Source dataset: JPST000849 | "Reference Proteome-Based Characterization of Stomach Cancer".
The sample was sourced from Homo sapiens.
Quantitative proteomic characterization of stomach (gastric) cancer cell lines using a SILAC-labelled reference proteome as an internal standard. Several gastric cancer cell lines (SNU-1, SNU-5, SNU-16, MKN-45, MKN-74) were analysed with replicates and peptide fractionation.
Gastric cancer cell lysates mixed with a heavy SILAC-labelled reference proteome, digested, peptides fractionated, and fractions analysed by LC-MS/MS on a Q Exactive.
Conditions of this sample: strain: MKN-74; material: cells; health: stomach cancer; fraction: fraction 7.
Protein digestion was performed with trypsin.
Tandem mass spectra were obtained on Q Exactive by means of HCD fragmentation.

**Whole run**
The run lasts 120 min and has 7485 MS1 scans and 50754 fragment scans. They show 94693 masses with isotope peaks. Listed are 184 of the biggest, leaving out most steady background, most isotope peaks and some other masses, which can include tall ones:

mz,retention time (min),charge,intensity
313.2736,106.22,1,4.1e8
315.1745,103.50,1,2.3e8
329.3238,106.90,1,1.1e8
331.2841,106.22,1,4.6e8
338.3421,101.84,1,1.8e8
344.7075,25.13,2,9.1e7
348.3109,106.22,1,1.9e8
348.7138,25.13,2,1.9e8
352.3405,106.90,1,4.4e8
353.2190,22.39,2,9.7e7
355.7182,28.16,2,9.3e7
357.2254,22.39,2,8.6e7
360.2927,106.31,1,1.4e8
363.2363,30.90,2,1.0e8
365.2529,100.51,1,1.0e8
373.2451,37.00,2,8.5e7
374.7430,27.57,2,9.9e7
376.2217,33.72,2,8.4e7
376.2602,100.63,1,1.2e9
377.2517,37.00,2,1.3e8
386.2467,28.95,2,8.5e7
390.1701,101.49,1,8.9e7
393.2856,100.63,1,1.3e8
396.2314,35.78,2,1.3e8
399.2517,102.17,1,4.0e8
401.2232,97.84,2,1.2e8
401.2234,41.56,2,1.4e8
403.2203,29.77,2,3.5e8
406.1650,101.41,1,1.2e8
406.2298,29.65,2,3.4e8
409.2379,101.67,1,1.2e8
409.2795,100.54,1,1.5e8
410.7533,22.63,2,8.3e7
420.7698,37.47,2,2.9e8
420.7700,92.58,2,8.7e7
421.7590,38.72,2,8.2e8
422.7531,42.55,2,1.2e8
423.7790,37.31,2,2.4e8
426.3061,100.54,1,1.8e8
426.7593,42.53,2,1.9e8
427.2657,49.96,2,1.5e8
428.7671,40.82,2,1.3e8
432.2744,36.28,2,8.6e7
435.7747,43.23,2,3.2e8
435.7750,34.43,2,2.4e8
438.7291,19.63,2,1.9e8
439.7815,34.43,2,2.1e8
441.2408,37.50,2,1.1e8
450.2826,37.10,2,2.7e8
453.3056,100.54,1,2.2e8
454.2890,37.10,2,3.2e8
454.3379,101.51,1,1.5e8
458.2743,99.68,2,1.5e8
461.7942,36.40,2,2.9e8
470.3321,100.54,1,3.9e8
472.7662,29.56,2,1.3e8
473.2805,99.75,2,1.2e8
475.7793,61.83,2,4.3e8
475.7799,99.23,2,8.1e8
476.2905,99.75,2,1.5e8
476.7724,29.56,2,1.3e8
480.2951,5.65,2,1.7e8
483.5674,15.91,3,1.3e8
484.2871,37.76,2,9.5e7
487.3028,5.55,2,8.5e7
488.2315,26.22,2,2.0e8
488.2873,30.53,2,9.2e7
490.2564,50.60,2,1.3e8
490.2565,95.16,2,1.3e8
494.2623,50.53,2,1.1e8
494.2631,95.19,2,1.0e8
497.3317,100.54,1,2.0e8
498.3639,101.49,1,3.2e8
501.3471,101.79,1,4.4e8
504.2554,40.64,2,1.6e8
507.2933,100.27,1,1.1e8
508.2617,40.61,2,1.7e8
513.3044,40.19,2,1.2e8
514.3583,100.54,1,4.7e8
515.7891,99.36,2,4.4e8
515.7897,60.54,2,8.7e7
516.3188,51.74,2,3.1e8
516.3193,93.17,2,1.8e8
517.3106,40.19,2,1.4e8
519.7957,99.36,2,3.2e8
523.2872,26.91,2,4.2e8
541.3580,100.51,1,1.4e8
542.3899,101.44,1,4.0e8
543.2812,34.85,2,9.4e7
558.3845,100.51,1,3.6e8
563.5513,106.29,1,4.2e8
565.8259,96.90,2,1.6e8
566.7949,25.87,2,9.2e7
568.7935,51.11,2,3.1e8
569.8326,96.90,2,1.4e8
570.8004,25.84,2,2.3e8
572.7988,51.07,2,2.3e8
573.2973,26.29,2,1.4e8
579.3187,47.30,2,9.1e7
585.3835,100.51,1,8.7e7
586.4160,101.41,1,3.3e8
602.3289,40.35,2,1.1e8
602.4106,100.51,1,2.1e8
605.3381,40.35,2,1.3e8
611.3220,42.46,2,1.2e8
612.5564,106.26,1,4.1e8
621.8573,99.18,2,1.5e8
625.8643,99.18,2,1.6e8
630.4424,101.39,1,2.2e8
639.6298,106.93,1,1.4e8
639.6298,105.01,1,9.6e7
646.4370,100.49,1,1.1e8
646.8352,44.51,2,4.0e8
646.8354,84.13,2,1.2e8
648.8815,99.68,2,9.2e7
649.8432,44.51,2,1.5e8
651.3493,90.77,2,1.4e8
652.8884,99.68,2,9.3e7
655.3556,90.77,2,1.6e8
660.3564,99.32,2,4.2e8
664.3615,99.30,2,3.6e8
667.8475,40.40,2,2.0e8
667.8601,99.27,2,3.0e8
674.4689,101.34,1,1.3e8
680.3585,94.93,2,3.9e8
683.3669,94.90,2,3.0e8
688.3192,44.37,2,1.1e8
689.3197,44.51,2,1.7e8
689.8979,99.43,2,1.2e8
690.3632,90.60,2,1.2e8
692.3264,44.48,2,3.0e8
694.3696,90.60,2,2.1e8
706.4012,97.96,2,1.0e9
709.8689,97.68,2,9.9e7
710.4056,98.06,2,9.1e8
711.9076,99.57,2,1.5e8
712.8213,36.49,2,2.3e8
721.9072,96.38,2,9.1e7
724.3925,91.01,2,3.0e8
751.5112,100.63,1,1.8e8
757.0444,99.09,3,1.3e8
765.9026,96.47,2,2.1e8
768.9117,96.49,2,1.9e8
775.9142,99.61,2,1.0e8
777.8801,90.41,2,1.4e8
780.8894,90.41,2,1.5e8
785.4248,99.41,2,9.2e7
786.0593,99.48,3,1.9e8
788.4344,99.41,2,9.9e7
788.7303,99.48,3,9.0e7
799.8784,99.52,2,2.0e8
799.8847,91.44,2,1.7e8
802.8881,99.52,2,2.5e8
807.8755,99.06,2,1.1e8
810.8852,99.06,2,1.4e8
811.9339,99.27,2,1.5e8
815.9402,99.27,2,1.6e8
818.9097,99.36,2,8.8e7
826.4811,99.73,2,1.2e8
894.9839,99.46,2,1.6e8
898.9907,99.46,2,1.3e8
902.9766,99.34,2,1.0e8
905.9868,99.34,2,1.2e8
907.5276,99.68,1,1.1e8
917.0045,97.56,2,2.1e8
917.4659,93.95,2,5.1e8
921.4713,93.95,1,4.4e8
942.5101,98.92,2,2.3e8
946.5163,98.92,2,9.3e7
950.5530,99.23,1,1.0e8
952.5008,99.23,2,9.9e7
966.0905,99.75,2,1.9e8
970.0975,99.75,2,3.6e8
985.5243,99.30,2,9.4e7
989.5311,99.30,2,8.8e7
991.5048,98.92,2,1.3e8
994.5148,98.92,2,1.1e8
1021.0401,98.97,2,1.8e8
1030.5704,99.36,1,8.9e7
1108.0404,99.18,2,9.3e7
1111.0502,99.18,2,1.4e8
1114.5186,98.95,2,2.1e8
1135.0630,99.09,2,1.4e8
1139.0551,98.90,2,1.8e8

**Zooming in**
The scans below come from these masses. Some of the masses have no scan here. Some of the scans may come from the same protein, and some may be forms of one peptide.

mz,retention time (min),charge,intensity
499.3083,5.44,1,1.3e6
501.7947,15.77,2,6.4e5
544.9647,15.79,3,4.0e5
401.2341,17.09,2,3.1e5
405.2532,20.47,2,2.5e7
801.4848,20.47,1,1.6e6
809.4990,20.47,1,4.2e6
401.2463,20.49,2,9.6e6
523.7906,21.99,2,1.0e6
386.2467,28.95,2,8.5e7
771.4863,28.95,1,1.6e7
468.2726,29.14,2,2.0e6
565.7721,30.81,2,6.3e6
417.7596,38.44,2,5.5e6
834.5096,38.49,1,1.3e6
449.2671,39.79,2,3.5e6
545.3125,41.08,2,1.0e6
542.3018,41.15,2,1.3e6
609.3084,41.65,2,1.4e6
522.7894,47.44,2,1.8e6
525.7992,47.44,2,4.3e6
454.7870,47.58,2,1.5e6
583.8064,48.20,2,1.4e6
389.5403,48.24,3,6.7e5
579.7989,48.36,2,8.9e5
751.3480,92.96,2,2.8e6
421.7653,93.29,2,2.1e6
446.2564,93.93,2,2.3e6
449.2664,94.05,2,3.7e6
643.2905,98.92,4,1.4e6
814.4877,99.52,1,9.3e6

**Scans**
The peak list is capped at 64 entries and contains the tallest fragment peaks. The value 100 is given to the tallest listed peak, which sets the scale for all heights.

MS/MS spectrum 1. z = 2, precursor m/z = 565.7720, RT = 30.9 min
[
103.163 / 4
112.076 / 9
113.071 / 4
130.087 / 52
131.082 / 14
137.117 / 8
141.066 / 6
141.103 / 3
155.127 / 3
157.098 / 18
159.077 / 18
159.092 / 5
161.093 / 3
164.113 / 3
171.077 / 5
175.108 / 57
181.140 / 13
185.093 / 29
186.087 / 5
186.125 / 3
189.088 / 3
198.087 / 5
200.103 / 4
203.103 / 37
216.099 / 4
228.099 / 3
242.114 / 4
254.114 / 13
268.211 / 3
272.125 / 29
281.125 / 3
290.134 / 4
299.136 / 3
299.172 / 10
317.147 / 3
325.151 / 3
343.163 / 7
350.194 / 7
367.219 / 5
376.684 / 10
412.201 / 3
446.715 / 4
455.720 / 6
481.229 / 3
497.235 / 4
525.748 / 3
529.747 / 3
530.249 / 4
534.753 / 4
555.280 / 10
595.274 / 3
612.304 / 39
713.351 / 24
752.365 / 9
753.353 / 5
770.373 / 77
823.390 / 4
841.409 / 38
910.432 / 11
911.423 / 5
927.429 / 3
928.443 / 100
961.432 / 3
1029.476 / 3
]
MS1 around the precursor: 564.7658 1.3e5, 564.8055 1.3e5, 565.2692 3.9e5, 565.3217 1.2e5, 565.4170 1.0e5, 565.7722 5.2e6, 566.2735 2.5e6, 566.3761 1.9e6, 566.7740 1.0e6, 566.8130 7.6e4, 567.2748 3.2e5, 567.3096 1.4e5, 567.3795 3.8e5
Candidates:
#1 TTSAGTGGMWR(+6): almost certain, 99%
From: Protein transport protein Sec61 subunit beta (SEC61B, P60468)
What each peak is: 181.140 [y1], 367.219 [y2], 555.280 [y4], 612.304 [y5], 713.351 [y6], 770.373 [y7], 841.409 [y8], 928.443 [y9], 203.103 [b2], 290.134 [b3], 164.113 [y1-NH3], 350.194 [y2-NH3], 481.229 [y3-NH3], 595.274 [y5-NH3], 752.365 [y7-H2O], 753.353 [y7-NH3], 376.684 [y7-H2O++], 412.201 [y8-H2O++], 910.432 [y9-H2O], 911.423 [y9-NH3], 455.720 [y9-H2O++], 185.093 [b2-H2O], 272.125 [b3-H2O], 343.163 [b4-H2O], 175.108 [a2], 131.082 [internal-SA-CO], 141.066 [internal-SA-H2O], 159.077 [internal-SA], 161.093 [internal-TS-CO], 171.077 [internal-TS-H2O], 189.088 [internal-TS], 198.087 [internal-SAG-H2O], 216.099 [internal-SAG], 317.147 [internal-TSAG], 159.092 [imm. W]

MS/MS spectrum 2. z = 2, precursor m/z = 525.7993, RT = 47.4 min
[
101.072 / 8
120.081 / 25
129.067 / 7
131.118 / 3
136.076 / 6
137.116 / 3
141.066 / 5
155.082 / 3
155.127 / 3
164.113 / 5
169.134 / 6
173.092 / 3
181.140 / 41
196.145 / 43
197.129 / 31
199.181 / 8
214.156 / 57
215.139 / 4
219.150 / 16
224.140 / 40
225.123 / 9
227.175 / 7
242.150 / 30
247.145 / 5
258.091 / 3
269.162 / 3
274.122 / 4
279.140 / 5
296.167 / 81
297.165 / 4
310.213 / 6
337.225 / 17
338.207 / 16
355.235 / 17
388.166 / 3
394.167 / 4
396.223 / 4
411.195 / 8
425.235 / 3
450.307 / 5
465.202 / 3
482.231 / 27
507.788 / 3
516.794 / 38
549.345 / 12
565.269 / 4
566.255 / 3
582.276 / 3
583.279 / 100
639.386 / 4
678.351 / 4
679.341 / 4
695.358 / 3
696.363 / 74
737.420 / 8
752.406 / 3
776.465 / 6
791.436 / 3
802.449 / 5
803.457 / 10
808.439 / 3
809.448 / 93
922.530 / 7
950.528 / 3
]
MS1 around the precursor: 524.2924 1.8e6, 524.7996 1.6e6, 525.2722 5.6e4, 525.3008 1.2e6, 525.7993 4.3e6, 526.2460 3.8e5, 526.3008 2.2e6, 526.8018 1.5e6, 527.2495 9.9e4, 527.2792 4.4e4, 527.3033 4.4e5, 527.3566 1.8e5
Candidates:
#1 QLLLTADDR(+6): almost certain, 99%
From: Fructose-bisphosphate aldolase A (ALDOA, P04075)
What each peak is: 181.140 [y1], 296.167 [y2], 411.195 [y3], 482.231 [y4], 583.279 [y5], 696.363 [y6], 809.448 [y7], 922.530 [y8], 242.150 [b2], 355.235 [b3], 164.113 [y1-NH3], 279.140 [y2-NH3], 394.167 [y3-NH3], 465.202 [y4-NH3], 565.269 [y5-H2O], 566.255 [y5-NH3], 678.351 [y6-H2O], 679.341 [y6-NH3], 791.436 [y7-H2O], 396.223 [y7-H2O++], 224.140 [b2-H2O], 225.123 [b2-NH3], 337.225 [b3-H2O], 338.207 [b3-NH3], 450.307 [b4-H2O], 737.420 [b7-H2O], 101.072 [a1], 214.156 [a2], 516.794 [parent-H2O++], 155.082 [internal-TA-H2O], 173.092 [internal-TA], 197.129 [internal-LT-H2O], 199.181 [internal-LL-CO], 215.139 [internal-LT], 227.175 [internal-LL]

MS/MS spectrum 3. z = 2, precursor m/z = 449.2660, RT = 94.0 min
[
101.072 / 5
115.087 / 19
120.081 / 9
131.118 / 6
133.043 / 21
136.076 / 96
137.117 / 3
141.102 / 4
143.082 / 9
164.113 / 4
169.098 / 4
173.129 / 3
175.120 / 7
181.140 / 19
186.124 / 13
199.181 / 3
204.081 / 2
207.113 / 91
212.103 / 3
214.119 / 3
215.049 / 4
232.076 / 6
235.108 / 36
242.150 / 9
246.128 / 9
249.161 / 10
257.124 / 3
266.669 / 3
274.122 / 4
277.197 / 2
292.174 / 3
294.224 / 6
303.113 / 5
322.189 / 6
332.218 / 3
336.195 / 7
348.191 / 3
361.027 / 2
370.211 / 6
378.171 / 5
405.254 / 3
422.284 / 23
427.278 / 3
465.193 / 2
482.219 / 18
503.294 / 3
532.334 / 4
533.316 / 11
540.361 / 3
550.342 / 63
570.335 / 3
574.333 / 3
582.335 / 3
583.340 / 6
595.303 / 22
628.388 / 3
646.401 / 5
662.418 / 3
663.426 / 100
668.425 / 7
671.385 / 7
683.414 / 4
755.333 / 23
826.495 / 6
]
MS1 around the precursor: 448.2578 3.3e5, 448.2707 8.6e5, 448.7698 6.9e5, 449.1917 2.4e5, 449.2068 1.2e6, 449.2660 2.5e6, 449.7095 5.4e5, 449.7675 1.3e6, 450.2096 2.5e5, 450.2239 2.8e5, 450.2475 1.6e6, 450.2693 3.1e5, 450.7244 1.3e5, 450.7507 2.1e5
Candidates:
#1 AYLQQLR(+6): almost certain, 99%
From: Actin-related protein 2/3 complex subunit 3 (ARPC3, O15145)
What each peak is: 181.140 [y1], 294.224 [y2], 422.284 [y3], 550.342 [y4], 663.426 [y5], 332.218 [y5++], 826.495 [y6], 235.108 [b2], 348.191 [b3], 164.113 [y1-NH3], 277.197 [y2-NH3], 405.254 [y3-NH3], 532.334 [y4-H2O], 533.316 [y4-NH3], 646.401 [y5-NH3], 207.113 [a2], 242.150 [internal-LQ], 257.124 [internal-QQ], 370.211 [internal-LQQ], 101.072 [imm. Q], 136.076 [imm. Y]

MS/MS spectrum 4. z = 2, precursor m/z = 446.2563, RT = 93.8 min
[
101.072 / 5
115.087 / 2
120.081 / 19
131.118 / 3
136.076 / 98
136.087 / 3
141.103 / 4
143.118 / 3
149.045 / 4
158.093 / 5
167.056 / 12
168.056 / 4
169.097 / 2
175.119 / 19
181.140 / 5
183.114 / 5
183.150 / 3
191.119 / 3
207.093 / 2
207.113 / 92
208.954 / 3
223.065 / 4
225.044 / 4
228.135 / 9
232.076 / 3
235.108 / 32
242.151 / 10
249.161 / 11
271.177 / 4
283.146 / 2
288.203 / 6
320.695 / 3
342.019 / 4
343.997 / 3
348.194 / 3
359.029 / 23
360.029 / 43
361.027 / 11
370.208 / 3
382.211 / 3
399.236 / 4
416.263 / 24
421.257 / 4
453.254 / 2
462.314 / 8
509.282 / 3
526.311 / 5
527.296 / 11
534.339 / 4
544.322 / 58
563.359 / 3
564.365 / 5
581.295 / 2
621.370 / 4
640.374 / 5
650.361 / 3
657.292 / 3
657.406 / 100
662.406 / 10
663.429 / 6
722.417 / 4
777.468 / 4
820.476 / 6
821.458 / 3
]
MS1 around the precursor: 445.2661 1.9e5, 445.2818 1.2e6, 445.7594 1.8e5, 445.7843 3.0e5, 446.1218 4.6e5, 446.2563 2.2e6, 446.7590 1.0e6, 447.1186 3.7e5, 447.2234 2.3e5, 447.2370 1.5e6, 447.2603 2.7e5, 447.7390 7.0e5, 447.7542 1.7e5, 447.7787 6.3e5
Against scan 3, this peptide measures about 6.02 Da lighter. The peaks in common include scan 3's b2 and b3. Shifted by that mass: scan 3's y1 to 175.119, y2 to 288.203, y3 to 416.263, y4 to 544.322, y5 to 657.406.
Candidates:
#1 AYLQQLR: almost certain, 99%
From: Actin-related protein 2/3 complex subunit 3 (ARPC3, O15145)
What each peak is: 175.119 [y1], 288.203 [y2], 416.263 [y3], 544.322 [y4], 657.406 [y5], 820.476 [y6], 235.108 [b2], 348.194 [b3], 158.093 [y1-NH3], 271.177 [y2-NH3], 399.236 [y3-NH3], 526.311 [y4-H2O], 527.296 [y4-NH3], 640.374 [y5-NH3], 320.695 [y5-NH3++], 207.113 [a2], 242.151 [internal-LQ], 370.208 [internal-LQQ], 101.072 [imm. Q], 136.076 [imm. Y]

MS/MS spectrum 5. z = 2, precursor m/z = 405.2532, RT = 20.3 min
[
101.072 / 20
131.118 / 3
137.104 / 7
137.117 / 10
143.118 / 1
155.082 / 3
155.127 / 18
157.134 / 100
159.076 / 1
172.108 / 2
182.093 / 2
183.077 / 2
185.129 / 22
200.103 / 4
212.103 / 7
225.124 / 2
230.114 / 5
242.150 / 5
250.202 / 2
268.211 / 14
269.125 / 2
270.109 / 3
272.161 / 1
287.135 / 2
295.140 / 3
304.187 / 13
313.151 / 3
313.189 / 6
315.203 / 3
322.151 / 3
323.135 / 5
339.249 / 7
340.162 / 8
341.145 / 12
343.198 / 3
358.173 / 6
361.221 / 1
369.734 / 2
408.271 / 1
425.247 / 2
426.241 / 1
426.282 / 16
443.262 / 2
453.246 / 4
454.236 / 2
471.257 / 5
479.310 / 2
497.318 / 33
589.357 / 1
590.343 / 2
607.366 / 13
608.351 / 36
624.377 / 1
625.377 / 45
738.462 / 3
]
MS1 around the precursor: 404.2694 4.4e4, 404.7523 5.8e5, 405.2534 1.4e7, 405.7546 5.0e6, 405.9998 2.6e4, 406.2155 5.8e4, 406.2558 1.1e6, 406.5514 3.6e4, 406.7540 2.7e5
Candidates:
#1 ALQASALK(+8): almost certain, 99%
From: Fructose-bisphosphate aldolase A (ALDOA, P04075)
What each peak is: 155.127 [y1], 268.211 [y2], 339.249 [y3], 426.282 [y4], 497.318 [y5], 625.377 [y6], 738.462 [y7], 369.734 [y7++], 185.129 [b2], 313.189 [b3], 471.257 [b5], 137.117 [y1-H2O], 250.202 [y2-H2O], 408.271 [y4-H2O], 479.310 [y5-H2O], 607.366 [y6-H2O], 608.351 [y6-NH3], 304.187 [y6-H2O++], 361.221 [y7-NH3++], 453.246 [b5-H2O], 454.236 [b5-NH3], 157.134 [a2], 443.262 [a5], 159.076 [internal-AS], 172.108 [internal-QA-CO], 200.103 [internal-QA], 212.103 [internal-ASA-H2O], 230.114 [internal-ASA], 242.150 [internal-LQ], 269.125 [internal-QAS-H2O], 272.161 [internal-SAL], 287.135 [internal-QAS], 343.198 [internal-ASAL], 358.173 [internal-QASA], 101.072 [imm. Q]

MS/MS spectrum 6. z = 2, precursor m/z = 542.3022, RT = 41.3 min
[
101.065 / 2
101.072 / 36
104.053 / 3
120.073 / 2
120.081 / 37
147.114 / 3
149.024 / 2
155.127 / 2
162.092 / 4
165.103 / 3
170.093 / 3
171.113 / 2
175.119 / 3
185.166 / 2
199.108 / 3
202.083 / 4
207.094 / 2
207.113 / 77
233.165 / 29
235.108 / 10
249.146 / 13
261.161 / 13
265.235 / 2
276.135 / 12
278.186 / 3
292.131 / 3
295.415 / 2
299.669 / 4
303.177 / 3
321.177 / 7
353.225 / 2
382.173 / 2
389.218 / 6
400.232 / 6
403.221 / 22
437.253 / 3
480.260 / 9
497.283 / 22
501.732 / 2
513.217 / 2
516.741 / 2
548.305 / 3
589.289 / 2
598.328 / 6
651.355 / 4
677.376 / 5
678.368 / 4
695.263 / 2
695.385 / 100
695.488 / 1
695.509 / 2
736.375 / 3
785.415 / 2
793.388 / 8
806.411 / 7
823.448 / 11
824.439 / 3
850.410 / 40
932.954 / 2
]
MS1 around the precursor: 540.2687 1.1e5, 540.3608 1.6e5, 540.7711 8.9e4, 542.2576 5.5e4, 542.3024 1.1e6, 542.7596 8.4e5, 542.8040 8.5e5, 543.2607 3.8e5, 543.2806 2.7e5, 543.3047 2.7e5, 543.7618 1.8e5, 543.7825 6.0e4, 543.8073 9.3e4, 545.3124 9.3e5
Candidates:
#1 IFQPTPPGAR: almost certain, 99%
From: Pre-mRNA-splicing factor ATP-dependent RNA helicase DHX16 (DHX16, O60231)
What each peak is: 175.119 [y1], 303.177 [y3], 400.232 [y4], 497.283 [y5], 249.146 [y5++], 598.328 [y6], 299.669 [y6++], 695.385 [y7], 823.448 [y8], 261.161 [b2], 389.218 [b3], 480.260 [y5-NH3], 677.376 [y7-H2O], 806.411 [y8-NH3], 403.221 [y8-H2O++], 233.165 [a2], 171.113 [internal-PT-CO], 199.108 [internal-PT], 276.135 [internal-FQ], 101.072 [imm. Q], 120.081 [imm. F]
Likely interfering peptide: SFGGGMNLSSK, charge 2, m/z 542.76; its peaks: 147.114 [y1], 235.108 [b2], 292.131 [b3], 321.177 [y3], 548.305 [y5], 793.388 [y8], 850.410 [y9]

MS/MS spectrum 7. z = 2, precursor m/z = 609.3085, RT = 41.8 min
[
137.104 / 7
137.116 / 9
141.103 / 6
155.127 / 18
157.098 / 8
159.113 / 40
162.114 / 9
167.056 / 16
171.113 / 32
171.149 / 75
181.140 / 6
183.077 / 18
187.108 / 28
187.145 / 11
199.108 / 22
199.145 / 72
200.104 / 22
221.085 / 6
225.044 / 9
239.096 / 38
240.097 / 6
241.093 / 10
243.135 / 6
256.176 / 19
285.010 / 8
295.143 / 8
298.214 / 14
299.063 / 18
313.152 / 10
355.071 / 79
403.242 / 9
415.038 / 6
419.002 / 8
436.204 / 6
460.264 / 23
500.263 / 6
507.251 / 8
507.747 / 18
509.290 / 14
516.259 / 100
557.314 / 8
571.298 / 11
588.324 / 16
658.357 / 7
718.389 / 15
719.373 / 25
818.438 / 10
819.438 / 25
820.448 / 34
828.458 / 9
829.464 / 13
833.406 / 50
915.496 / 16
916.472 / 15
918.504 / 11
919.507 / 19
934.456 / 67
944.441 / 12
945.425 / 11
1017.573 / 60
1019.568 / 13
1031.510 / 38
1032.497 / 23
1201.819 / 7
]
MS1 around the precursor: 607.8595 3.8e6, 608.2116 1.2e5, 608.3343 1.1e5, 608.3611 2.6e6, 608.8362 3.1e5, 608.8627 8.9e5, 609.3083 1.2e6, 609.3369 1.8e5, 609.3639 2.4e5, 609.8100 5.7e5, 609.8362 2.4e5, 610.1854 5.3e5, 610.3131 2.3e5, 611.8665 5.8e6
Candidates:
#1 VSPTNMQGFTK(+8): almost certain, 99%
From: Histone deacetylase 3 (HDAC3, O15379)
What each peak is: 155.127 [y1], 256.176 [y2], 403.242 [y3], 460.264 [y4], 588.324 [y5], 719.373 [y6], 833.406 [y7], 934.456 [y8], 1031.510 [y9], 516.259 [y9++], 187.108 [b2], 137.116 [y1-H2O], 571.298 [y5-NH3], 507.251 [y9-H2O++], 507.747 [y9-NH3++], 944.441 [b9-H2O], 945.425 [b9-NH3], 159.113 [a2], 295.143 [internal-PTN-H2O], 313.152 [internal-PTN]

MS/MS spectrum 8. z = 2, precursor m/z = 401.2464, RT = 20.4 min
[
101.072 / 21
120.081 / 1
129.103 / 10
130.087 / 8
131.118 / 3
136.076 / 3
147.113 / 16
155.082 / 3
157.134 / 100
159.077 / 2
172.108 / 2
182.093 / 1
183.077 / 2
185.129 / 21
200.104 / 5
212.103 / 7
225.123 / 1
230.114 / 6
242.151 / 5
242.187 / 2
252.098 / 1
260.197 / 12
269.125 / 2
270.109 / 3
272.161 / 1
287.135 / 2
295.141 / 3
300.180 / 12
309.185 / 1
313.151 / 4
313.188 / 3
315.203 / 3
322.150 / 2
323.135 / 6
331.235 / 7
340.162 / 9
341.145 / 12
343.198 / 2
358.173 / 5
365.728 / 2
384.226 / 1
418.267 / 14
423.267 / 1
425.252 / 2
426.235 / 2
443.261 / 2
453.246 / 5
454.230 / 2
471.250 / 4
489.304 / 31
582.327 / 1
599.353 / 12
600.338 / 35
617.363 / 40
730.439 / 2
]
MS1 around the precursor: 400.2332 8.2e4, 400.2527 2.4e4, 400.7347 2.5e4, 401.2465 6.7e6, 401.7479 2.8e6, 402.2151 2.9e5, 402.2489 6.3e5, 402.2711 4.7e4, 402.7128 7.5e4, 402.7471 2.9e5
Against scan 5, the neutral mass is about 8.01 Da lighter. Shared peaks include scan 5's b2 and b3. Shifted by that mass: that scan's y1 to 147.113, y2 to 260.197, y3 to 331.235, y4 to 418.267, y5 to 489.304.
Candidates:
#1 ALQASALK: almost certain, 99%
From: Fructose-bisphosphate aldolase A (ALDOA, P04075)
What each peak is: 147.113 [y1], 260.197 [y2], 331.235 [y3], 418.267 [y4], 489.304 [y5], 617.363 [y6], 309.185 [y6++], 365.728 [y7++], 185.129 [b2], 313.188 [b3], 384.226 [b4], 129.103 [y1-H2O], 130.087 [y1-NH3], 242.187 [y2-H2O], 599.353 [y6-H2O], 600.338 [y6-NH3], 300.180 [y6-H2O++], 453.246 [b5-H2O], 454.230 [b5-NH3], 157.134 [a2], 159.077 [internal-AS], 172.108 [internal-QA-CO], 200.104 [internal-QA], 212.103 [internal-ASA-H2O], 230.114 [internal-ASA], 242.151 [internal-LQ], 269.125 [internal-QAS-H2O], 272.161 [internal-SAL], 287.135 [internal-QAS], 343.198 [internal-ASAL], 358.173 [internal-QASA], 101.072 [imm. Q]

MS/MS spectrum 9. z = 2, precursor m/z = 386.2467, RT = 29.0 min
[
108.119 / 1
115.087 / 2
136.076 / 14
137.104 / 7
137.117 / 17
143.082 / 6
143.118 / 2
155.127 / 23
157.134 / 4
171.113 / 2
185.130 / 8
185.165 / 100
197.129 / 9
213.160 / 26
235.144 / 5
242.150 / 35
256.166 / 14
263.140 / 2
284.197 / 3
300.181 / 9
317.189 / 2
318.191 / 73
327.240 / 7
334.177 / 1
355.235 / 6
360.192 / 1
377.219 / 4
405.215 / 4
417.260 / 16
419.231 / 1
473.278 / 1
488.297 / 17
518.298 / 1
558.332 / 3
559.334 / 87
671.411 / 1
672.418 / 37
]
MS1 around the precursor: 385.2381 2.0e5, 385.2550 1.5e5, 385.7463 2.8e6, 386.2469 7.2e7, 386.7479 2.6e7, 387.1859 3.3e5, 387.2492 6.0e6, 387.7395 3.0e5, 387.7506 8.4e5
Candidates:
#1 VLAAVYK(+8): almost certain, 99%
From: Fructose-bisphosphate aldolase A (ALDOA, P04075) (or a close relative)
What each peak is: 155.127 [y1], 318.191 [y2], 417.260 [y3], 488.297 [y4], 559.334 [y5], 672.418 [y6], 213.160 [b2], 284.197 [b3], 355.235 [b4], 137.117 [y1-H2O], 300.181 [y2-H2O], 185.165 [a2], 327.240 [a4], 115.087 [internal-AA-CO], 143.082 [internal-AA], 143.118 [internal-AV-CO], 157.134 [internal-LA-CO], 171.113 [internal-AV], 185.130 [internal-LA], 235.144 [internal-VY-CO], 242.150 [internal-AAV], 256.166 [internal-LAA], 263.140 [internal-VY], 334.177 [internal-AVY], 405.215 [internal-AAVY], 136.076 [imm. Y]

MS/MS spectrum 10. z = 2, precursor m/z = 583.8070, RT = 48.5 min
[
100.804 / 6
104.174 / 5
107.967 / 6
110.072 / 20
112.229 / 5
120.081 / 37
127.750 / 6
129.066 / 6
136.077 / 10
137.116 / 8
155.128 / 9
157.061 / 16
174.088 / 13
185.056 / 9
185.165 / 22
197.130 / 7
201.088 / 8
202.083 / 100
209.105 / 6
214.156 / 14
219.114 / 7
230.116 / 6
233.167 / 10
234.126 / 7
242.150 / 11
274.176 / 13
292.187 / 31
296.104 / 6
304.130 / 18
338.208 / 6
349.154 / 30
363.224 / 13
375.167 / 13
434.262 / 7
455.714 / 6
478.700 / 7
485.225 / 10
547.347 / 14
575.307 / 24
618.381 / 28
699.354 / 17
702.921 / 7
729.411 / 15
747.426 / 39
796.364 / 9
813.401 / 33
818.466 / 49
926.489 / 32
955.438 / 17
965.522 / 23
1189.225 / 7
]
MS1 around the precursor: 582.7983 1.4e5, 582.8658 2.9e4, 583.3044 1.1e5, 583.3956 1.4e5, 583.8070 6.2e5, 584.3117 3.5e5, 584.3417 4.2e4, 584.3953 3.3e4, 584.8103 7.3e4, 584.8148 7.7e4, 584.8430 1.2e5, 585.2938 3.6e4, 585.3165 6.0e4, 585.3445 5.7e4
Candidates:
#1 SNFAEALAAHK(+8): almost certain, 99%
From: Protein disulfide-isomerase (P4HB, P07237)
What each peak is: 155.128 [y1], 292.187 [y2], 363.224 [y3], 434.262 [y4], 547.347 [y5], 274.176 [y5++], 618.381 [y6], 747.426 [y7], 818.466 [y8], 202.083 [b2], 349.154 [b3], 137.116 [y1-H2O], 729.411 [y7-H2O], 185.056 [b2-NH3], 174.088 [a2], 201.088 [internal-AE], 209.105 [internal-AH], 219.114 [internal-FA], 110.072 [imm. H], 120.081 [imm. F]

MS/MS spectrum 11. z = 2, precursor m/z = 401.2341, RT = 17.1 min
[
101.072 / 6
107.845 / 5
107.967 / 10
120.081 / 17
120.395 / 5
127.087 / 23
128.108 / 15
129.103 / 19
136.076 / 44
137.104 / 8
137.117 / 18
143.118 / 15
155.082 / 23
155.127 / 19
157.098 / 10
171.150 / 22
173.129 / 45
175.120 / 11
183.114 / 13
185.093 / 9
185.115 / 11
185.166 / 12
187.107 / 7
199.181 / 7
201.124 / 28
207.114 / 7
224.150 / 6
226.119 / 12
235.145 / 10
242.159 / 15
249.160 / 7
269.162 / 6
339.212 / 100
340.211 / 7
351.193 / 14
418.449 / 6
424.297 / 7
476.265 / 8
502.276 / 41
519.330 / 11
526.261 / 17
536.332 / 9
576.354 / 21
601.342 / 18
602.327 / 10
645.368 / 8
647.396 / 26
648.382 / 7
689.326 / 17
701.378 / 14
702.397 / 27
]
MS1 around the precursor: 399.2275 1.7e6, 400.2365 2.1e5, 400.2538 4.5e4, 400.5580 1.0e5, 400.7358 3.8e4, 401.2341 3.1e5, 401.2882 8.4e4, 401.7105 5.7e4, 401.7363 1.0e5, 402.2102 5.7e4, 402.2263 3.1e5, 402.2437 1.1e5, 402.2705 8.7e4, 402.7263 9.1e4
Candidates:
#1 VTVYPSK(+8): almost certain, 99%
From: HLA class II histocompatibility antigen, DRB1 beta chain (HLA-DRB1, P01911) (or a close relative)
What each peak is: 155.127 [y1], 242.159 [y2], 339.212 [y3], 502.276 [y4], 601.342 [y5], 702.397 [y6], 201.124 [b2], 137.117 [y1-H2O], 224.150 [y2-H2O], 183.114 [b2-H2O], 173.129 [a2], 157.098 [internal-PS-CO], 185.093 [internal-PS], 136.076 [imm. Y]

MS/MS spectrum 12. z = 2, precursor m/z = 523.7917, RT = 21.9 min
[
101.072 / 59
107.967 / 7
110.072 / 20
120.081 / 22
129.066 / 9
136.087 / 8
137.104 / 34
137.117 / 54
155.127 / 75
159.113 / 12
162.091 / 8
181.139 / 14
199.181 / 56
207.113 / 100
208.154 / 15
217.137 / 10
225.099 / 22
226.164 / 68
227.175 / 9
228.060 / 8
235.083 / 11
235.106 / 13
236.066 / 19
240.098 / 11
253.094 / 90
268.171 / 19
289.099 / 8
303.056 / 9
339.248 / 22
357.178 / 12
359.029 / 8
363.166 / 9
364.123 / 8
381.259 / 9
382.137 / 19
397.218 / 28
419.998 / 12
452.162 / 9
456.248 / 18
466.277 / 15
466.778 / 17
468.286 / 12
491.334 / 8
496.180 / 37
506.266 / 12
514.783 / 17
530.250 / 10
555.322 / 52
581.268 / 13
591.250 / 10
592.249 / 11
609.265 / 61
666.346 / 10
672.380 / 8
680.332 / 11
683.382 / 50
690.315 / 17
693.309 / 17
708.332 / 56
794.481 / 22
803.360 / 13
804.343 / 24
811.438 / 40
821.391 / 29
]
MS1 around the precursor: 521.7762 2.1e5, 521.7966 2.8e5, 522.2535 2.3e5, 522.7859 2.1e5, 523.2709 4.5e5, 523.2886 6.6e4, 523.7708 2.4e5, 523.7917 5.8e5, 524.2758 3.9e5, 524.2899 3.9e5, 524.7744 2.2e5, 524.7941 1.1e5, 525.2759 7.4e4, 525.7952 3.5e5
Candidates:
#1 DHENIVIAK(+8): almost certain, 99%
From: Protein disulfide-isomerase (P4HB, P07237)
What each peak is: 155.127 [y1], 226.164 [y2], 339.248 [y3], 794.481 [y7], 466.277 [y8++], 253.094 [b2], 382.137 [b3], 496.180 [b4], 609.265 [b5], 708.332 [b6], 137.117 [y1-H2O], 208.154 [y2-H2O], 235.083 [b2-H2O], 364.123 [b3-H2O], 591.250 [b5-H2O], 690.315 [b6-H2O], 225.099 [a2], 581.268 [a5], 514.783 [parent-H2O++], 357.178 [internal-ENI], 456.248 [internal-ENIV], 110.072 [imm. H], 466.778 [y8++ isotope]

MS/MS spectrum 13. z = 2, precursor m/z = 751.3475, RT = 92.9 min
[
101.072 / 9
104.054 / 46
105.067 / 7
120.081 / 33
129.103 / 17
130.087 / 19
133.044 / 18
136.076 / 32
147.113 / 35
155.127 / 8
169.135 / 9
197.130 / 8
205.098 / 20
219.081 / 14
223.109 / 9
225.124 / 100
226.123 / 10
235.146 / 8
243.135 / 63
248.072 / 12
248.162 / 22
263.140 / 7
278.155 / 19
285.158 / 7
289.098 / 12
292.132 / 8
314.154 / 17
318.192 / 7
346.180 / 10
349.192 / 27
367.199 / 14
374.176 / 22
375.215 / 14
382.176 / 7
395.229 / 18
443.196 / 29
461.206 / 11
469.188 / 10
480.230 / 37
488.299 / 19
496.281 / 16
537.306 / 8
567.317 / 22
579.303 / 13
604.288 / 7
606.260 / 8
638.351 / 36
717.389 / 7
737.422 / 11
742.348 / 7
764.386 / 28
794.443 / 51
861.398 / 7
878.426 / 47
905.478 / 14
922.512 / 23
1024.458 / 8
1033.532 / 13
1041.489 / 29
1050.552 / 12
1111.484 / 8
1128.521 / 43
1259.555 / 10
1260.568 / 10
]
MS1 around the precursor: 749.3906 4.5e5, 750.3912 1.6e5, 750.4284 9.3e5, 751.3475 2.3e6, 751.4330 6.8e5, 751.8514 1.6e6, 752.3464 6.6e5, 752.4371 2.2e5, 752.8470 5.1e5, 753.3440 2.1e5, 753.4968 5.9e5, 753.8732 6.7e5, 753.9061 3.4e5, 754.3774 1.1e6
Candidates:
#1 (ac)-SIMSYNGGAVMAMK: almost certain, 99%
From: Proteasome subunit beta type-3 (PSMB3, P49720)
What each peak is: 147.113 [y1], 278.155 [y2], 349.192 [y3], 480.230 [y4], 579.303 [y5], 764.386 [y8], 878.426 [y9], 1041.489 [y10], 1128.521 [y11], 1259.555 [y12], 243.135 [b2], 374.176 [b3], 461.206 [b4], 129.103 [y1-H2O], 130.087 [y1-NH3], 861.398 [y9-NH3], 1024.458 [y10-NH3], 225.124 [b2-H2O], 443.196 [b4-H2O], 606.260 [b5-H2O], 346.180 [a3], 742.348 [parent-H2O++], 219.081 [internal-MS], 285.158 [internal-GGAV], 104.054 [imm. M], 136.076 [imm. Y], 1260.568 [y12 isotope]

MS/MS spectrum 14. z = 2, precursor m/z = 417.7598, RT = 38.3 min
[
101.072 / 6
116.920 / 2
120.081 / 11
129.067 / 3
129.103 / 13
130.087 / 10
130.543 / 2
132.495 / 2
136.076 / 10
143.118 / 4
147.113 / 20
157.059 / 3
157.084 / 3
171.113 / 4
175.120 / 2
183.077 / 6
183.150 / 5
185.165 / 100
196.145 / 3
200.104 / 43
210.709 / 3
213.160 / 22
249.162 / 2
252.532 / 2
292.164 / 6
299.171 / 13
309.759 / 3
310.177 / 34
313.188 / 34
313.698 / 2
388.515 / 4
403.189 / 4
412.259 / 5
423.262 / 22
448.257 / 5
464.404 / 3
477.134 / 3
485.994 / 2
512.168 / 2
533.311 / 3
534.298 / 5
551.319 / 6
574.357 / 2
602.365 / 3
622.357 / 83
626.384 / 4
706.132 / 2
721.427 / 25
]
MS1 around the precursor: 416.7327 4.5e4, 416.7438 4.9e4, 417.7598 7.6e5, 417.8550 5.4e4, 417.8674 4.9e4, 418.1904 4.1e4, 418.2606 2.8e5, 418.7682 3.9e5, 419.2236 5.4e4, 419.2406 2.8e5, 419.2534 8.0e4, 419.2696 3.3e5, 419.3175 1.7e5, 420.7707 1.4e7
Candidates:
#1 LVAQLYK: almost certain, 99%
From: Citrate synthase, mitochondrial (CS, O75390)
What each peak is: 147.113 [y1], 310.177 [y2], 423.262 [y3], 551.319 [y4], 622.357 [y5], 721.427 [y6], 213.160 [b2], 412.259 [b4], 129.103 [y1-H2O], 130.087 [y1-NH3], 292.164 [y2-H2O], 533.311 [y4-H2O], 534.298 [y4-NH3], 185.165 [a2], 143.118 [internal-VA-CO], 171.113 [internal-VA], 200.104 [internal-AQ], 299.171 [internal-VAQ], 313.188 [internal-AQL], 101.072 [imm. Q], 136.076 [imm. Y]

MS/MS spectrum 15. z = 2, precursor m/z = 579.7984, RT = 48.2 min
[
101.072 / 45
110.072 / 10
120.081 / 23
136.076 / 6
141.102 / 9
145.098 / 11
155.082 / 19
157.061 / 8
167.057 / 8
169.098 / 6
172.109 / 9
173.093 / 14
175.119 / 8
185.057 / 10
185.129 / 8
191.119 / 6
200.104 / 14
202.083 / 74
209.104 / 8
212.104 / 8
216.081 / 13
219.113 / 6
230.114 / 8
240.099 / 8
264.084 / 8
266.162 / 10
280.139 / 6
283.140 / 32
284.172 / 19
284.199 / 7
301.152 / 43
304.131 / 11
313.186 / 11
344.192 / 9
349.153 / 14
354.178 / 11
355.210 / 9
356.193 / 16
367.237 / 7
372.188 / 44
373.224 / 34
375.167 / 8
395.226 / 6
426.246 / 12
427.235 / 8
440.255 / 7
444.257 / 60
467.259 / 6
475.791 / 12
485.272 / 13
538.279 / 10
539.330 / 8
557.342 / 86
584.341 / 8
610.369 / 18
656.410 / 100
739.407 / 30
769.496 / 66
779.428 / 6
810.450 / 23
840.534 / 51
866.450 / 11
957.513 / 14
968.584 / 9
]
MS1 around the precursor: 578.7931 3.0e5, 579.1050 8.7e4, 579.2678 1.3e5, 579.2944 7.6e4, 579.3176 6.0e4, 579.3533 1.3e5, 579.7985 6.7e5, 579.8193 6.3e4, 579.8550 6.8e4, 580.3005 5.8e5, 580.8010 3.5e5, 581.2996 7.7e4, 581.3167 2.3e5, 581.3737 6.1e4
Compared with scan 10, this peptide measures about 8.02 Da lighter. The peaks in common include that scan's b2 and b3. Shifted by that mass: scan 10's y2 to 284.172, y3 to 355.210, y4 to 426.246, y5 to 539.330, y6 to 610.369.
Candidates:
#1 SNFAEALAAHK: almost certain, 99%
From: Protein disulfide-isomerase (P4HB, P07237)
What each peak is: 284.172 [y2], 355.210 [y3], 426.246 [y4], 539.330 [y5], 610.369 [y6], 739.407 [y7], 810.450 [y8], 957.513 [y9], 202.083 [b2], 349.153 [b3], 266.162 [y2-H2O], 185.057 [b2-NH3], 280.139 [internal-AAH], 110.072 [imm. H], 120.081 [imm. F]

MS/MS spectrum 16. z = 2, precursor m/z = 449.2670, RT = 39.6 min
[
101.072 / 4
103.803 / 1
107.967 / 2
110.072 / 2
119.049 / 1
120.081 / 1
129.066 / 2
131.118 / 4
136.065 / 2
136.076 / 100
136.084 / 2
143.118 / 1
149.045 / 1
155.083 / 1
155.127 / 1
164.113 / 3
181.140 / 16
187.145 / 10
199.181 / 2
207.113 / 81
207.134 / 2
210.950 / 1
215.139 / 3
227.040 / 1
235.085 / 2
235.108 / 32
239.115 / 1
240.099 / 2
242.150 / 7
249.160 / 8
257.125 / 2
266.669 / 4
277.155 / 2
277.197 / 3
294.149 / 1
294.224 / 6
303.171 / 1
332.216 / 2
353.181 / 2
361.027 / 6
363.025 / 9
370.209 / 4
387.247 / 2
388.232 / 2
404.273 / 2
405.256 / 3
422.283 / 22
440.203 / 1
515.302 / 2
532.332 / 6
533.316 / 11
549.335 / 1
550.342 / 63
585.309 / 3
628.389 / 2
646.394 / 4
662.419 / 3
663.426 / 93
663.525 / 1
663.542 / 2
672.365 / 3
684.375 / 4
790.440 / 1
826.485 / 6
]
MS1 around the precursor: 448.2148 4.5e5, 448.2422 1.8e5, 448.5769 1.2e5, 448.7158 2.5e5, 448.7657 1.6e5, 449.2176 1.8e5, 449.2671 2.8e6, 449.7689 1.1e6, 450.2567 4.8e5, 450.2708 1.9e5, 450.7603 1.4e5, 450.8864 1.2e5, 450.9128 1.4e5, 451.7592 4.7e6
The same precursor as scan 3, but 54 min earlier. The peaks in common include that scan's b2, y1, y2, y3, y4, y5, y5++ and y6.
Candidates:
#1 AYLQQLR(+6): almost certain, 99%
From: Actin-related protein 2/3 complex subunit 3 (ARPC3, O15145)
What each peak is: 181.140 [y1], 294.224 [y2], 422.283 [y3], 550.342 [y4], 663.426 [y5], 332.216 [y5++], 826.485 [y6], 235.108 [b2], 164.113 [y1-NH3], 277.197 [y2-NH3], 404.273 [y3-H2O], 405.256 [y3-NH3], 532.332 [y4-H2O], 533.316 [y4-NH3], 646.394 [y5-NH3], 207.113 [a2], 242.150 [internal-LQ], 249.160 [internal-YL-CO], 257.125 [internal-QQ], 277.155 [internal-YL], 370.209 [internal-LQQ], 101.072 [imm. Q], 136.076 [imm. Y]

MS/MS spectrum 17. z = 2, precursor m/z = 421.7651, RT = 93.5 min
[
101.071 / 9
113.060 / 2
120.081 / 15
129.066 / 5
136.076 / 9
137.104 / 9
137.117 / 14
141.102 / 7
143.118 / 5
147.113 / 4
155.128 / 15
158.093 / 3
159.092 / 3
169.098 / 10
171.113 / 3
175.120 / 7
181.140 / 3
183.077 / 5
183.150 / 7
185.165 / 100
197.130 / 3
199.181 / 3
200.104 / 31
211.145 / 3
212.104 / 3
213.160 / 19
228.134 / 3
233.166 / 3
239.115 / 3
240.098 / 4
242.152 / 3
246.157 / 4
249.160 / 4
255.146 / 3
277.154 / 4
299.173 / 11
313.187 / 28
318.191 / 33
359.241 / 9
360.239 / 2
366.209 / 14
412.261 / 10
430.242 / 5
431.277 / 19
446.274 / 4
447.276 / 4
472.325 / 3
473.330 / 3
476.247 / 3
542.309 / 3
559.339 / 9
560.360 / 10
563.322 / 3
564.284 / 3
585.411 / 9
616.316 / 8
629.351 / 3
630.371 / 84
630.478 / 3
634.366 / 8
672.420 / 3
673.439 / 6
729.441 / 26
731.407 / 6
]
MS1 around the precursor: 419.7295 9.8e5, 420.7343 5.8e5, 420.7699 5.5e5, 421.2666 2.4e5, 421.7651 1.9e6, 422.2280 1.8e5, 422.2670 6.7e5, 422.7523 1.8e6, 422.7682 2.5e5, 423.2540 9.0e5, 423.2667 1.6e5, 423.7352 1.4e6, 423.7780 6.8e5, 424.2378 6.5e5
Relative to scan 14, the neutral mass is about 8.01 Da heavier. Recurring here: that scan's b2 and b4. Shifted by that mass: scan 14's y1 to 155.128, y2 to 318.191, y3 to 431.277, y4 to 559.339, y5 to 630.371.
Candidates:
#1 LVAQLYK(+8): almost certain, 99%
From: Citrate synthase, mitochondrial (CS, O75390)
What each peak is: 155.128 [y1], 318.191 [y2], 431.277 [y3], 559.339 [y4], 630.371 [y5], 729.441 [y6], 213.160 [b2], 412.261 [b4], 137.117 [y1-H2O], 542.309 [y4-NH3], 185.165 [a2], 143.118 [internal-VA-CO], 171.113 [internal-VA], 200.104 [internal-AQ], 242.152 [internal-QL], 249.160 [internal-LY-CO], 277.154 [internal-LY], 299.173 [internal-VAQ], 313.187 [internal-AQL], 101.071 [imm. Q], 136.076 [imm. Y]

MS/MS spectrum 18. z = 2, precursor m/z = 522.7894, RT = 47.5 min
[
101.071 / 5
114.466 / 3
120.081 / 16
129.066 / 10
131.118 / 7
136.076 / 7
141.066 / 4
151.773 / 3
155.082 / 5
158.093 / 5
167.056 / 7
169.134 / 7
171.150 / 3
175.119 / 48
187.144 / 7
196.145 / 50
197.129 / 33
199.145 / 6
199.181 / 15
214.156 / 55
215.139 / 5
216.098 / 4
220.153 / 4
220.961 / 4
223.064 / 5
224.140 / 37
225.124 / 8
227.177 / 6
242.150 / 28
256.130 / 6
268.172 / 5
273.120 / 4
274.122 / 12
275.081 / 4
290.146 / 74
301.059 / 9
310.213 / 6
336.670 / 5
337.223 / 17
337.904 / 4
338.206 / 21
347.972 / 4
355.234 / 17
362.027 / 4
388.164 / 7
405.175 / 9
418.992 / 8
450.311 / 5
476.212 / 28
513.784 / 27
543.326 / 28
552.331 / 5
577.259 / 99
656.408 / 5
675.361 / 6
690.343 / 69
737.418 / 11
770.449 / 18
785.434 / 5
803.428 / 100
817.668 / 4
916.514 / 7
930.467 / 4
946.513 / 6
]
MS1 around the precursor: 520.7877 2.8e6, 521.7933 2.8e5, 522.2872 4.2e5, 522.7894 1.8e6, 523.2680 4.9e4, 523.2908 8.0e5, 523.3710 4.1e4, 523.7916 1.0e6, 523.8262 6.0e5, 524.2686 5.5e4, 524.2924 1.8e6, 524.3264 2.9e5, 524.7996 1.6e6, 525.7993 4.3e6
Against scan 2, this peptide measures about 6.02 Da lighter. The peaks in common include that scan's b2 and b3. Moved by the same mass: that scan's y1 to 175.119, y2 to 290.146, y3 to 405.175, y4 to 476.212, y5 to 577.259.
Candidates:
#1 QLLLTADDR: almost certain, 99%
From: Fructose-bisphosphate aldolase A (ALDOA, P04075)
What each peak is: 175.119 [y1], 290.146 [y2], 405.175 [y3], 476.212 [y4], 577.259 [y5], 690.343 [y6], 803.428 [y7], 916.514 [y8], 242.150 [b2], 355.234 [b3], 158.093 [y1-NH3], 273.120 [y2-NH3], 336.670 [y6-H2O++], 224.140 [b2-H2O], 225.124 [b2-NH3], 337.223 [b3-H2O], 338.206 [b3-NH3], 450.311 [b4-H2O], 737.418 [b7-H2O], 101.071 [a1], 214.156 [a2], 513.784 [parent-H2O++], 187.144 [internal-LT-CO], 197.129 [internal-LT-H2O], 199.181 [internal-LL-CO], 215.139 [internal-LT], 227.177 [internal-LL]

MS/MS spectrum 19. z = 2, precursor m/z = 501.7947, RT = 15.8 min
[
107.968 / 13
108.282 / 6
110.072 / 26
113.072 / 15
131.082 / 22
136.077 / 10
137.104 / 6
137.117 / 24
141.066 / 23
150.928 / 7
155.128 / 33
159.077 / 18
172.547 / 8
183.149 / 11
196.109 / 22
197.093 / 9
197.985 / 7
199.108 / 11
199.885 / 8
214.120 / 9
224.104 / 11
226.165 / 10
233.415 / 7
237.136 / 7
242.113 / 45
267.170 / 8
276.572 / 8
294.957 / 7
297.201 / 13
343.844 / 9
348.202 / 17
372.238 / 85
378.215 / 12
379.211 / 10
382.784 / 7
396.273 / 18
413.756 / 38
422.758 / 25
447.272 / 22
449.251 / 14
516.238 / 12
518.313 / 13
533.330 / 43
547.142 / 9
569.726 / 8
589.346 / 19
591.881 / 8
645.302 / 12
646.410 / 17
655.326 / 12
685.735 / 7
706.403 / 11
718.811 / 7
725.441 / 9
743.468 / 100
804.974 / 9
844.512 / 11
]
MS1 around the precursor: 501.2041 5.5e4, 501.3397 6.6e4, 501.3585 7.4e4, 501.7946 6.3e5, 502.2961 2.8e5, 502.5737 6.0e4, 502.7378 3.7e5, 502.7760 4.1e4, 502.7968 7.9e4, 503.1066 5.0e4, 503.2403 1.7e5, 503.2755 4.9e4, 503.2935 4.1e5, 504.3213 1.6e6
Candidates:
#1 GTTPLHVAAK(+8): almost certain, 99%
From: ARF GTPase-activating protein GIT1 (GIT1, Q9Y2X7)
What each peak is: 155.128 [y1], 226.165 [y2], 297.201 [y3], 396.273 [y4], 533.330 [y5], 267.170 [y5++], 646.410 [y6], 743.468 [y7], 372.238 [y7++], 844.512 [y8], 422.758 [y8++], 159.077 [b2], 137.117 [y1-H2O], 413.756 [y8-H2O++], 141.066 [b2-H2O], 242.113 [b3-H2O], 131.082 [a2], 199.108 [internal-TP], 237.136 [internal-HV], 348.202 [internal-PLH], 379.211 [internal-HVAA], 447.272 [internal-PLHV], 449.251 [internal-TPLH], 518.313 [internal-PLHVA], 589.346 [internal-PLHVAA], 110.072 [imm. H]

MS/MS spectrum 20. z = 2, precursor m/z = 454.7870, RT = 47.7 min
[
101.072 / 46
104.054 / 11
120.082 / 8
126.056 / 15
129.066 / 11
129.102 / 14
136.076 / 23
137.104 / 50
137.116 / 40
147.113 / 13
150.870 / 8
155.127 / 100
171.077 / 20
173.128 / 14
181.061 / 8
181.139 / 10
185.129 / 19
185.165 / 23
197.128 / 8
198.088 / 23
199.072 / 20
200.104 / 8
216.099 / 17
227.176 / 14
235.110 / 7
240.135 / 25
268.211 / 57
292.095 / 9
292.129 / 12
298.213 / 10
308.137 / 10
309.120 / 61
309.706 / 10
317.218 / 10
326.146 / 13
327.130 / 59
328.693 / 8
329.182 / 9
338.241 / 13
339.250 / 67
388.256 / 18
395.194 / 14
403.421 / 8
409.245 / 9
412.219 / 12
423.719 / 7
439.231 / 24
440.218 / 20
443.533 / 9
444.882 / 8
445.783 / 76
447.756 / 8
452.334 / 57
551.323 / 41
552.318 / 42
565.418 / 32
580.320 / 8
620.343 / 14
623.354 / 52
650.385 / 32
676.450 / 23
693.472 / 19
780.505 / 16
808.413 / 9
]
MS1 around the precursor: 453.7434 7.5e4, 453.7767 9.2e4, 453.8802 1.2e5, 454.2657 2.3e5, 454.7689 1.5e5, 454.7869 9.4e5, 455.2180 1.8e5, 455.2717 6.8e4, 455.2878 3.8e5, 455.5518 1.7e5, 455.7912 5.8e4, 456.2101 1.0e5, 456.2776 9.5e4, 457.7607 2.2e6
Candidates:
#1 QSQLLALK(+8): almost certain, 99%
From: CDK5 regulatory subunit-associated protein 3 (CDK5RAP3, Q96JB5)
What each peak is: 155.127 [y1], 268.211 [y2], 339.250 [y3], 452.334 [y4], 565.418 [y5], 693.472 [y6], 780.505 [y7], 216.099 [b2], 137.116 [y1-H2O], 676.450 [y6-NH3], 198.088 [b2-H2O], 199.072 [b2-NH3], 326.146 [b3-H2O], 327.130 [b3-NH3], 439.231 [b4-H2O], 440.218 [b4-NH3], 552.318 [b5-H2O], 623.354 [b6-H2O], 101.072 [a1], 445.783 [parent-H2O++], 185.129 [internal-LA], 227.176 [internal-LL], 298.213 [internal-LLA], 329.182 [internal-SQL]

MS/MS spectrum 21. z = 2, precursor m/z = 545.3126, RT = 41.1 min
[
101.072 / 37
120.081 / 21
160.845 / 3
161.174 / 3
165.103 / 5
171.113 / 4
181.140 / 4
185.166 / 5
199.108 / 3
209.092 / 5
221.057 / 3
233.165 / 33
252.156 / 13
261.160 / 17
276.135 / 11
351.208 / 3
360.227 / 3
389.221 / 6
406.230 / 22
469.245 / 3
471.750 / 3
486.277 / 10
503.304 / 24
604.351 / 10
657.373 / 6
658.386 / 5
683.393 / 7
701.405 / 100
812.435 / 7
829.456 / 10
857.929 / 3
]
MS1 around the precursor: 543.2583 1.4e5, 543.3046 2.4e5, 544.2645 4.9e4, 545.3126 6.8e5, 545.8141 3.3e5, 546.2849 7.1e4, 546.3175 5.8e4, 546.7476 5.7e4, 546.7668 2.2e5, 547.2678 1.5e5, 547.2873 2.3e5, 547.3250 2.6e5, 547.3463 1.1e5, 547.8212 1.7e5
Against scan 6, the neutral mass is about 6.02 Da heavier. Recurring here: that scan's b2 and b3. Moved by the same mass, divided by the ion's charge: scan 6's y1 to 181.140, y5 to 503.304, y5++ to 252.156, y6 to 604.351, y7 to 701.405.
Candidates:
#1 IFQPTPPGAR(+6): almost certain, 99%
From: Pre-mRNA-splicing factor ATP-dependent RNA helicase DHX16 (DHX16, O60231)
What each peak is: 181.140 [y1], 503.304 [y5], 252.156 [y5++], 604.351 [y6], 701.405 [y7], 351.208 [y7++], 829.456 [y8], 261.160 [b2], 389.221 [b3], 486.277 [b4], 683.393 [y7-H2O], 812.435 [y8-NH3], 406.230 [y8-H2O++], 469.245 [b4-NH3], 233.165 [a2], 171.113 [internal-PT-CO], 199.108 [internal-PT], 276.135 [internal-FQ], 101.072 [imm. Q], 120.081 [imm. F]

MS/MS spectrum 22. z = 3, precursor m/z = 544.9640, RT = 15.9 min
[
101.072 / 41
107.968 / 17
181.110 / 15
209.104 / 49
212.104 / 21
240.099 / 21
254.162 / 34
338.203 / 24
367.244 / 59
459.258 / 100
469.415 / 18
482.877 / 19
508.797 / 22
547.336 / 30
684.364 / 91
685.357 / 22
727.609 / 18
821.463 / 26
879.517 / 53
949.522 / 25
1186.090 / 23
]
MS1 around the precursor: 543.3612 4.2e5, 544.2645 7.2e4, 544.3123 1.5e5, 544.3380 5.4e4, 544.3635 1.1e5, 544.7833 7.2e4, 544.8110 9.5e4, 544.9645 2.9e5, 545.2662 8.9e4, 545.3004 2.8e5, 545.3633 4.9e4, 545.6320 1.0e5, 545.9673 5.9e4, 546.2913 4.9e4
Candidates:
#1 RPLPTQQQPQPSQK: more likely than not, 80%
From: CXXC-type zinc finger protein 1 (CXXC1, Q9P0U4), if the peptide is right
What each peak is: 459.258 [y4], 684.364 [y6], 254.162 [b2], 367.244 [b3], 821.463 [b7], 949.522 [b8], 547.336 [b5-H2O], 338.203 [b6-H2O++], 101.072 [imm. Q]

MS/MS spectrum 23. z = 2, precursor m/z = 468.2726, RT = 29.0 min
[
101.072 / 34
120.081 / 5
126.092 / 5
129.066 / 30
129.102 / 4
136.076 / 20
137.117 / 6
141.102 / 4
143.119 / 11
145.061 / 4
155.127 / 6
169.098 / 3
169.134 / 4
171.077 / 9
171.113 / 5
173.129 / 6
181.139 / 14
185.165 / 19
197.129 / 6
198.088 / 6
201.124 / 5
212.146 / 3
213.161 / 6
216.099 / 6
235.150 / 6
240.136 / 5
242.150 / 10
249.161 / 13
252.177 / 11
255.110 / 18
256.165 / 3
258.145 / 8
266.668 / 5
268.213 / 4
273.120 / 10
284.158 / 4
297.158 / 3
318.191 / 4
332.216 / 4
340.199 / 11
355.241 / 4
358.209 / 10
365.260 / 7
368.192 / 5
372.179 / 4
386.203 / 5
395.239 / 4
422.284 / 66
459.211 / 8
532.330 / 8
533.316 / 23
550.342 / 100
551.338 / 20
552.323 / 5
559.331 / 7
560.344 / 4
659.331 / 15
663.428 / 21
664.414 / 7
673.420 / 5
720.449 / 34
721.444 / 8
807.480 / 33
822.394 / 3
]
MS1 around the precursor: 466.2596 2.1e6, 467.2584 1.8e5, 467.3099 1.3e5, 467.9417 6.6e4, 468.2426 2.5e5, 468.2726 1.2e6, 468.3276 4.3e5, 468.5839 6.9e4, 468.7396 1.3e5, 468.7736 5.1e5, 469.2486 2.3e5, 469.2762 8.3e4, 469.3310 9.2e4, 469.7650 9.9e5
Candidates:
#1 GASGIQGLAR(+6): almost certain, 99%
From: Calcyphosin (CAPS, Q13938)
What each peak is: 181.139 [y1], 252.177 [y2], 365.260 [y3], 422.284 [y4], 550.342 [y5], 663.428 [y6], 332.216 [y6++], 720.449 [y7], 807.480 [y8], 129.066 [b2], 216.099 [b3], 273.120 [b4], 386.203 [b5], 235.150 [y2-NH3], 533.316 [y5-NH3], 395.239 [y8-H2O++], 198.088 [b3-H2O], 255.110 [b4-H2O], 368.192 [b5-H2O], 101.072 [a2], 358.209 [a5], 143.119 [internal-GI-CO], 145.061 [internal-SG], 171.113 [internal-GI], 240.136 [internal-SGI-H2O], 242.150 [internal-IQ], 258.145 [internal-SGI]

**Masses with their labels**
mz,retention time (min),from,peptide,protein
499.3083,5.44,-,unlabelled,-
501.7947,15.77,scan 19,GTTPLHVAAK(+8),GIT1
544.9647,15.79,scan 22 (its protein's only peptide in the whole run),RPLPTQQQPQPSQK (uncertain),"CXXC1, if the peptide is right (rests on one peptide)"
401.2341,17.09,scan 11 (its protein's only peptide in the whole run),VTVYPSK(+8),HLA-DRB1 (or a close relative) (rests on one peptide)
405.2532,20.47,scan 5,ALQASALK(+8),ALDOA
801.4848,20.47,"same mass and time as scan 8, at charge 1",ALQASALK,ALDOA
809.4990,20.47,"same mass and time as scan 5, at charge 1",ALQASALK(+8),ALDOA
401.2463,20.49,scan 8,ALQASALK,ALDOA
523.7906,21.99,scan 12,DHENIVIAK(+8),P4HB
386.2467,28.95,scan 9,VLAAVYK(+8),ALDOA (or a close relative)
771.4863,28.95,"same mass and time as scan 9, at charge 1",VLAAVYK(+8),ALDOA (or a close relative)
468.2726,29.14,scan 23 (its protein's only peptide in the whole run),GASGIQGLAR(+6),CAPS (rests on one peptide)
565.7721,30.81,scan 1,TTSAGTGGMWR(+6),SEC61B
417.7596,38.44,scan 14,LVAQLYK,CS
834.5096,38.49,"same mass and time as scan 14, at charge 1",LVAQLYK,CS
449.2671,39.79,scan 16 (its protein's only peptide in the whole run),AYLQQLR(+6),ARPC3 (rests on one peptide)
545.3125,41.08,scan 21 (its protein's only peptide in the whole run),IFQPTPPGAR(+6),DHX16 (rests on one peptide)
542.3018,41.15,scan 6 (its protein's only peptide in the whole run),IFQPTPPGAR,DHX16 (rests on one peptide)
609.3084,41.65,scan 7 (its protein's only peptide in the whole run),VSPTNMQGFTK(+8),HDAC3 (rests on one peptide)
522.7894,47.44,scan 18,QLLLTADDR,ALDOA
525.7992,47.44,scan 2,QLLLTADDR(+6),ALDOA
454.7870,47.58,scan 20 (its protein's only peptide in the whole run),QSQLLALK(+8),CDK5RAP3 (rests on one peptide)
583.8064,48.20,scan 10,SNFAEALAAHK(+8),P4HB
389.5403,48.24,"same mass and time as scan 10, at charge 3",SNFAEALAAHK(+8),P4HB
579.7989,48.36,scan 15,SNFAEALAAHK,P4HB
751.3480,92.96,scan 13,(ac)-SIMSYNGGAVMAMK,PSMB3
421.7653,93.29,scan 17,LVAQLYK(+8),CS
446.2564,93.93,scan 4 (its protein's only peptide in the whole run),AYLQQLR,ARPC3 (rests on one peptide)
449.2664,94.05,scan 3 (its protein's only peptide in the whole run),AYLQQLR(+6),ARPC3 (rests on one peptide)
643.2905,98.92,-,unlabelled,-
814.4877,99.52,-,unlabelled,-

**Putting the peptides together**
- Scans 2, 5, 8, 9 and 18: 3 peptides of Fructose-bisphosphate aldolase A (ALDOA, P04075). These scans cover residues 61-69, 209-215 and 305-312 of its 364 residues. 1 of the peptides could also come from a close relative.
- Scans 10, 12 and 15: 2 peptides of Protein disulfide-isomerase (P4HB, P07237). These scans cover residues 32-42 and 416-424 of its 508 residues.